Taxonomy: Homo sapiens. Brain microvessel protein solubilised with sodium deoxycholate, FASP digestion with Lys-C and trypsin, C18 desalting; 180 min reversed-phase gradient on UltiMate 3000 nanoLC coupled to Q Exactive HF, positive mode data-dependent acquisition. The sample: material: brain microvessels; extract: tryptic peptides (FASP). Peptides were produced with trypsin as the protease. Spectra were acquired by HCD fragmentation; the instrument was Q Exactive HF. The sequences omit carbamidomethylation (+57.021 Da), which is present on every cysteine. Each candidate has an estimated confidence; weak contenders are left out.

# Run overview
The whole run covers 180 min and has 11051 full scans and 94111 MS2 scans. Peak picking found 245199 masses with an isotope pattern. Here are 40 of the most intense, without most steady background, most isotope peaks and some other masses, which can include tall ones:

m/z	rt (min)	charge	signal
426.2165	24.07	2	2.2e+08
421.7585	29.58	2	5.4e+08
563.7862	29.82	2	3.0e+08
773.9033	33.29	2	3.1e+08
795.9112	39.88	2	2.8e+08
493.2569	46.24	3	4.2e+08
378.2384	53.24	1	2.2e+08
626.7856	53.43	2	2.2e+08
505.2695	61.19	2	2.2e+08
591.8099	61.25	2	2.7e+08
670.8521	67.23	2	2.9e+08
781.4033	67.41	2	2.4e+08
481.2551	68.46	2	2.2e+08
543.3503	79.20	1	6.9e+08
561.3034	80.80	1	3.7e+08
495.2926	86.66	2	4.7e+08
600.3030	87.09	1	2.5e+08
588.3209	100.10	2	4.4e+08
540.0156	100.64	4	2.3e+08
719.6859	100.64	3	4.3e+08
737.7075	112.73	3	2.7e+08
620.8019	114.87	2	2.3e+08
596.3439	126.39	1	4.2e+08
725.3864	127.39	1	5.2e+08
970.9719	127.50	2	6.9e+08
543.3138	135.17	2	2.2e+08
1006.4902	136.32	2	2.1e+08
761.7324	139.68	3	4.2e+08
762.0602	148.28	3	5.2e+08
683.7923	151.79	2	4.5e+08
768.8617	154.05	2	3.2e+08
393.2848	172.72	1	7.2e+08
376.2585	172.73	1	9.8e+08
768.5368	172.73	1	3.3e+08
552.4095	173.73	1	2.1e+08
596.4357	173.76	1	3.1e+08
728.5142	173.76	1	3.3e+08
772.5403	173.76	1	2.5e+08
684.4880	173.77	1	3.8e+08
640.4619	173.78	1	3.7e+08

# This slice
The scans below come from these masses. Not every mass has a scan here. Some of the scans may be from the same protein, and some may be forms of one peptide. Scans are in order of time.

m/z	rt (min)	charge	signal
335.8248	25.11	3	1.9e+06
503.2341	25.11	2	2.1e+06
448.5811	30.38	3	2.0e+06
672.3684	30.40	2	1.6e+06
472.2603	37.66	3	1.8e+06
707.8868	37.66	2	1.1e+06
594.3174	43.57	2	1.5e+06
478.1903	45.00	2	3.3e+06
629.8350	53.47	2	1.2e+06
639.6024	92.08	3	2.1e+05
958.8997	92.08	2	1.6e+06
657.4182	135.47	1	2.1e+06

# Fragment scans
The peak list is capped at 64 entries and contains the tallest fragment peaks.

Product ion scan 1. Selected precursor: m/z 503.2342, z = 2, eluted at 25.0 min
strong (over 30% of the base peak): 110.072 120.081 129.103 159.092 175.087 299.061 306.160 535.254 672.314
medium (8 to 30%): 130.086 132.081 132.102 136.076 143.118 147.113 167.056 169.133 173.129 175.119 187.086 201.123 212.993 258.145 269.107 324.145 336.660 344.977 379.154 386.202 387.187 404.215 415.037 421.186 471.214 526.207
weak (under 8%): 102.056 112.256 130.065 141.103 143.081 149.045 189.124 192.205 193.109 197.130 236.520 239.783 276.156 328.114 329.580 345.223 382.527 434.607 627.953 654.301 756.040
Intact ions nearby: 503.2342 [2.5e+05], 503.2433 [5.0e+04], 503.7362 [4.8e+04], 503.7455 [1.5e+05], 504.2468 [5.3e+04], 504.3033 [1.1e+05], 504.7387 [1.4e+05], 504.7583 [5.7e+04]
First choice: FWHMQEK
Confidence: almost certain
Explained peaks:
147.11 → y1
276.16 → y2
404.22 → y3
535.25 → y4
672.31 → y5
336.66 → y5++
471.21 → b3
129.10 → y1-H2O
130.09 → y1-NH3
258.15 → y2-H2O
386.20 → y3-H2O
387.19 → y3-NH3
654.30 → y5-H2O
421.19 → y6-NH3++
306.16 → a2
269.11 → int(HM)
324.15 → int(WH)
526.21 → int(HMQE)
102.06 → imm E
110.07 → imm H
120.08 → imm F
159.09 → imm W

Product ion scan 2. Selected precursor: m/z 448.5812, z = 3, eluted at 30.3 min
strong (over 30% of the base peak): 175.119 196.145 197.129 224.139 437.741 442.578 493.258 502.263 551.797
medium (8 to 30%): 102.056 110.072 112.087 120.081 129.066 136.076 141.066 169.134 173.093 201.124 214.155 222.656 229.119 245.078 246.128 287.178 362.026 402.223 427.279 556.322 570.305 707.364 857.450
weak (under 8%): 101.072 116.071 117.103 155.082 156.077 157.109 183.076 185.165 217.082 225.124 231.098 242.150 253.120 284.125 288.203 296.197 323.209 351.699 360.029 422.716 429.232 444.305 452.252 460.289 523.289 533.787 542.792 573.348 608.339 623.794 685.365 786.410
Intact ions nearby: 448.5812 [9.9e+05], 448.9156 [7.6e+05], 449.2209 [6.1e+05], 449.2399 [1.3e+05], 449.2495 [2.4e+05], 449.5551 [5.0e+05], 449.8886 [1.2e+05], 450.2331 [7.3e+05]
First choice: QLVEATEELRR
Confidence: almost certain
Explained peaks:
175.12 → y1
444.31 → y3
222.66 → y3++
573.35 → y4
287.18 → y4++
351.70 → y5++
402.22 → y6++
437.74 → y7++
502.26 → y8++
551.80 → y9++
608.34 → y10++
242.15 → b2
157.11 → y1-H2O
427.28 → y3-NH3
556.32 → y4-NH3
685.37 → y5-NH3
786.41 → y6-NH3
857.45 → y7-NH3
429.23 → y7-NH3++
493.26 → y8-H2O++
542.79 → y9-H2O++
224.14 → b2-H2O
225.12 → b2-NH3
323.21 → b3-H2O
452.25 → b4-H2O
523.29 → b5-H2O
101.07 → a1
214.16 → a2
442.58 → precursor-H2O+++
155.08 → int(AT-H2O)
173.09 → int(AT)
201.12 → int(VE-CO)
229.12 → int(VE)
231.10 → int(TE)
102.06 → imm E
112.09 → imm R-NH3

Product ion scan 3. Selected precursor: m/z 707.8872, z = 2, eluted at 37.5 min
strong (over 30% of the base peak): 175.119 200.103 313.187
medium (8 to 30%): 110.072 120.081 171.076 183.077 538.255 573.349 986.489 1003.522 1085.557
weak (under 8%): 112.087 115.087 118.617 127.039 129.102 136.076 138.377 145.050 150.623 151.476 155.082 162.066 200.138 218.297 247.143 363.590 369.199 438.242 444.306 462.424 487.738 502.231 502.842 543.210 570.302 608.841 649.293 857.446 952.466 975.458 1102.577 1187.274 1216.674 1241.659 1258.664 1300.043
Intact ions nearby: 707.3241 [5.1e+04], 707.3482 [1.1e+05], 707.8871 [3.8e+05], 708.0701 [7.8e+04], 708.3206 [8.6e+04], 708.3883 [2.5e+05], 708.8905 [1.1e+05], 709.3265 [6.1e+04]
Compared with scan 2, the neutral mass is about 71.04 Da heavier. The peaks in common include that scan's y1, y3 and y4. Moved by the same mass: that scan's b2 to 313.19 (b3 here).
First choice: AQLVEATEELRR
Confidence: almost certain
Explained peaks:
175.12 → y1
444.31 → y3
573.35 → y4
1003.52 → y8
1102.58 → y9
200.10 → b2
313.19 → b3
857.45 → y7-NH3
986.49 → y8-NH3
1085.56 → y9-NH3
183.08 → b2-NH3
112.09 → imm R-NH3

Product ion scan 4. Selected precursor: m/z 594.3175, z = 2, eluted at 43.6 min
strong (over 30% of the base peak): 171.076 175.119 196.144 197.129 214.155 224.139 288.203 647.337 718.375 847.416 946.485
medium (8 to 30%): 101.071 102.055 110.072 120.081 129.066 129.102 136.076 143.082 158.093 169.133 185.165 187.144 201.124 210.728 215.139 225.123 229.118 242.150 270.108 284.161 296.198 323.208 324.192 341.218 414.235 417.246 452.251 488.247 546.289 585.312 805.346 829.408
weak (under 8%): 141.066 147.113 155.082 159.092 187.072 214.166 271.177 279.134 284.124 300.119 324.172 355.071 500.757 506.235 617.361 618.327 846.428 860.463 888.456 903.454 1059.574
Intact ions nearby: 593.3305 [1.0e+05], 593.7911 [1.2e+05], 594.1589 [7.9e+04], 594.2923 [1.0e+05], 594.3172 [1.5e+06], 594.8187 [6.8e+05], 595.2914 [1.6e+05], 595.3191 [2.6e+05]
Compared with scan 2, the neutral mass is about 156.10 Da lighter. The peaks in common include scan 2's b2 and y1. Shifted by that mass, divided by the ion's charge: that scan's y3 to 288.20 (y2 here), y4 to 417.25 (y3 here), y6++ to 324.17 (y5++ here).
First choice: QLVEATEELR
Confidence: almost certain
Explained peaks:
175.12 → y1
288.20 → y2
417.25 → y3
546.29 → y4
647.34 → y5
324.17 → y5++
718.38 → y6
847.42 → y7
946.49 → y8
1059.57 → y9
242.15 → b2
341.22 → b3
158.09 → y1-NH3
271.18 → y2-NH3
829.41 → y7-H2O
224.14 → b2-H2O
225.12 → b2-NH3
323.21 → b3-H2O
324.19 → b3-NH3
452.25 → b4-H2O
101.07 → a1
214.16 → a2
585.31 → precursor-H2O++
201.12 → int(VE-CO)
229.12 → int(VE)
102.06 → imm E

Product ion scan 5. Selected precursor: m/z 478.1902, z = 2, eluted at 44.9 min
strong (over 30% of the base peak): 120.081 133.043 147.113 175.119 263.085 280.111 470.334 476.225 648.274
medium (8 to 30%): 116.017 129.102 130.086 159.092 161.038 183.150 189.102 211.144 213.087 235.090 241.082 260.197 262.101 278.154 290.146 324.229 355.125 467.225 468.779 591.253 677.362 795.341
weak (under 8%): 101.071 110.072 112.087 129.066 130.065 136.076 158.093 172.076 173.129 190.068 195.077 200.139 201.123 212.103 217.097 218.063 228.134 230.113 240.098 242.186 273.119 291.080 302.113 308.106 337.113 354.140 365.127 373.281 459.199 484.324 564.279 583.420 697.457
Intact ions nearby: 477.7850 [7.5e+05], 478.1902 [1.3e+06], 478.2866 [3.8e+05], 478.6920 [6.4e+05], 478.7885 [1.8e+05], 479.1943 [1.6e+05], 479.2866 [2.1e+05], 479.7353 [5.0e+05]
First choice: CFGDWDR
Confidence: almost certain
Explained peaks:
175.12 → y1
290.15 → y2
476.23 → y3
591.25 → y4
648.27 → y5
795.34 → y6
308.11 → b2
365.13 → b3
158.09 → y1-NH3
273.12 → y2-NH3
459.20 → y3-NH3
133.04 → a1
280.11 → a2
302.11 → int(DW)
112.09 → imm R-NH3
120.08 → imm F
159.09 → imm W

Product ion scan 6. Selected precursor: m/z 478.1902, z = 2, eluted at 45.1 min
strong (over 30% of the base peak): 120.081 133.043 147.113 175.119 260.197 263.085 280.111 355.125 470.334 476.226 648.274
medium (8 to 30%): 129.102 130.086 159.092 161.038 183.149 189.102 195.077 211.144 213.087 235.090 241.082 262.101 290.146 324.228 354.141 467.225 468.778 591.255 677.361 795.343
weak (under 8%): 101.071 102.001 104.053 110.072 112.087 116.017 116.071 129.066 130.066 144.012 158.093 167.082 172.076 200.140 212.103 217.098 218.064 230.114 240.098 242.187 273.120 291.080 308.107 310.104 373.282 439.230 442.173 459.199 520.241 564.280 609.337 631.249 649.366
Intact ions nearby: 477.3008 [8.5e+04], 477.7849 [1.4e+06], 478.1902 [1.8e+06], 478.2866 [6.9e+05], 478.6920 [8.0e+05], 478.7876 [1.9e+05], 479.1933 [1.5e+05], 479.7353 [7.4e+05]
The same precursor as scan 5 and at about the same time. The peaks in common include that scan's b2, y1, y2, y3, y4, y5 and y6.
First choice: CFGDWDR
Confidence: almost certain
Explained peaks:
175.12 → y1
290.15 → y2
476.23 → y3
591.26 → y4
648.27 → y5
795.34 → y6
308.11 → b2
158.09 → y1-NH3
273.12 → y2-NH3
459.20 → y3-NH3
631.25 → y5-NH3
133.04 → a1
280.11 → a2
112.09 → imm R-NH3
120.08 → imm F
159.09 → imm W

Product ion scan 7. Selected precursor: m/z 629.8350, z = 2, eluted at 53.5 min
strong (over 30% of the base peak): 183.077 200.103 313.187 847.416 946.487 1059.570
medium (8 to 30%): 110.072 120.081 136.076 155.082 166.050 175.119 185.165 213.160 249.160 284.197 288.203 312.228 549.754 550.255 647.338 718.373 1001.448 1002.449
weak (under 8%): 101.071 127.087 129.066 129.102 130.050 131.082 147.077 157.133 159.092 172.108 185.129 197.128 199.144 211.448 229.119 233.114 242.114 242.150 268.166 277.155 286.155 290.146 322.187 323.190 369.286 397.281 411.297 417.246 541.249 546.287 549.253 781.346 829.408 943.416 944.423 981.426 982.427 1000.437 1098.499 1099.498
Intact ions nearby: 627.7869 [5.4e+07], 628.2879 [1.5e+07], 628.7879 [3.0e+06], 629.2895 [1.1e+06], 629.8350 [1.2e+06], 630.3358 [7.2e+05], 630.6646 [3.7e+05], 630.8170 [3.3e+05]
Relative to scan 4, the neutral mass is about 71.04 Da heavier. Recurring here: that scan's y2, y3, y4, y5, y6, y7, y8 and y9. Shifted by that mass: that scan's b2 to 313.19 (b3 here).
First choice: AQLVEATEELR
Confidence: almost certain
Explained peaks:
175.12 → y1
288.20 → y2
417.25 → y3
546.29 → y4
647.34 → y5
718.37 → y6
847.42 → y7
946.49 → y8
1059.57 → y9
200.10 → b2
313.19 → b3
829.41 → y7-H2O
183.08 → b2-NH3
172.11 → a2
185.17 → int(LV-CO)
213.16 → int(LV)
229.12 → int(VE)
242.15 → int(QL)
101.07 → imm Q

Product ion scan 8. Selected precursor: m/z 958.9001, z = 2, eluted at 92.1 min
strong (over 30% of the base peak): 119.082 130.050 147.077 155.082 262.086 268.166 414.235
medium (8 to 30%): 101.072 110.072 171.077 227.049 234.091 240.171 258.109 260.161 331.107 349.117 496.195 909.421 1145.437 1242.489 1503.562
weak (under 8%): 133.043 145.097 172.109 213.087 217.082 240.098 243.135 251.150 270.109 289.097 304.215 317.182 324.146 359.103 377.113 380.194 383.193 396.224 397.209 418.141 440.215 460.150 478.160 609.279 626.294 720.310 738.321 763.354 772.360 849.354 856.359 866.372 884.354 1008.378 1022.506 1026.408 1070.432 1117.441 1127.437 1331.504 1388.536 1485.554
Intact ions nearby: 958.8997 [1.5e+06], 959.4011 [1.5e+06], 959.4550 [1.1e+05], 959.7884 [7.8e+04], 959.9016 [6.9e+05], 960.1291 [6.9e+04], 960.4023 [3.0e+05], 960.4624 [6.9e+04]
First choice: TCSECQELHWGDPGLQ
Confidence: almost certain
Explained peaks:
147.08 → y1
260.16 → y2
317.18 → y3
414.24 → y4
772.36 → y7
909.42 → y8
1022.51 → y9
262.09 → b2
349.12 → b3
478.16 → b4
1008.38 → b8
1145.44 → b9
1331.50 → b10
1388.54 → b11
1503.56 → b12
130.05 → y1-NH3
243.14 → y2-NH3
396.22 → y4-H2O
397.21 → y4-NH3
331.11 → b3-H2O
460.15 → b4-H2O
1485.55 → b12-H2O
234.09 → a2
1117.44 → a9
155.08 → int(PG)
213.09 → int(DP)
217.08 → int(SE)
240.10 → int(QE-H2O)
251.15 → int(LH)
258.11 → int(QE)
268.17 → int(PGL)
270.11 → int(GDP)
289.10 → int(CQ)
324.15 → int(HW)
359.10 → int(CSE-H2O)
377.11 → int(CSE)
380.19 → int(ELH)
383.19 → int(DPGL)
418.14 → int(ECQ)
496.20 → int(HWGD)
101.07 → imm Q
110.07 → imm H
133.04 → imm C(cam)

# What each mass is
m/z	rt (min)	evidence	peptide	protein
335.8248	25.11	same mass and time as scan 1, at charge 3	FWHMQEK	LAMB2
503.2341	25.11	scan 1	FWHMQEK	LAMB2
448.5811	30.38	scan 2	QLVEATEELRR	LAMB2
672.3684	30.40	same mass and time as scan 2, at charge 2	QLVEATEELRR	LAMB2
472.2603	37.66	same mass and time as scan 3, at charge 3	AQLVEATEELRR	LAMB2
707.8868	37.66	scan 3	AQLVEATEELRR	LAMB2
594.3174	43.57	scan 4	QLVEATEELR	LAMB2
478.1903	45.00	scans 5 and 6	CFGDWDR	LAMB2
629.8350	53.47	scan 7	AQLVEATEELR	LAMB2
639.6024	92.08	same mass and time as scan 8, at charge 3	TCSECQELHWGDPGLQ	LAMB2
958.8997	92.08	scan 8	TCSECQELHWGDPGLQ	LAMB2
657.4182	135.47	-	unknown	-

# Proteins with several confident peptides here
- Scans 1, 2, 3, 4, 5, 6, 7 and 8: 7 peptides of Laminin subunit beta-2 (LAMB2, P55268). These scans cover residues 1124-1139, 1193-1199, 1231-1237 and 1256-1267 of its 1798 residues.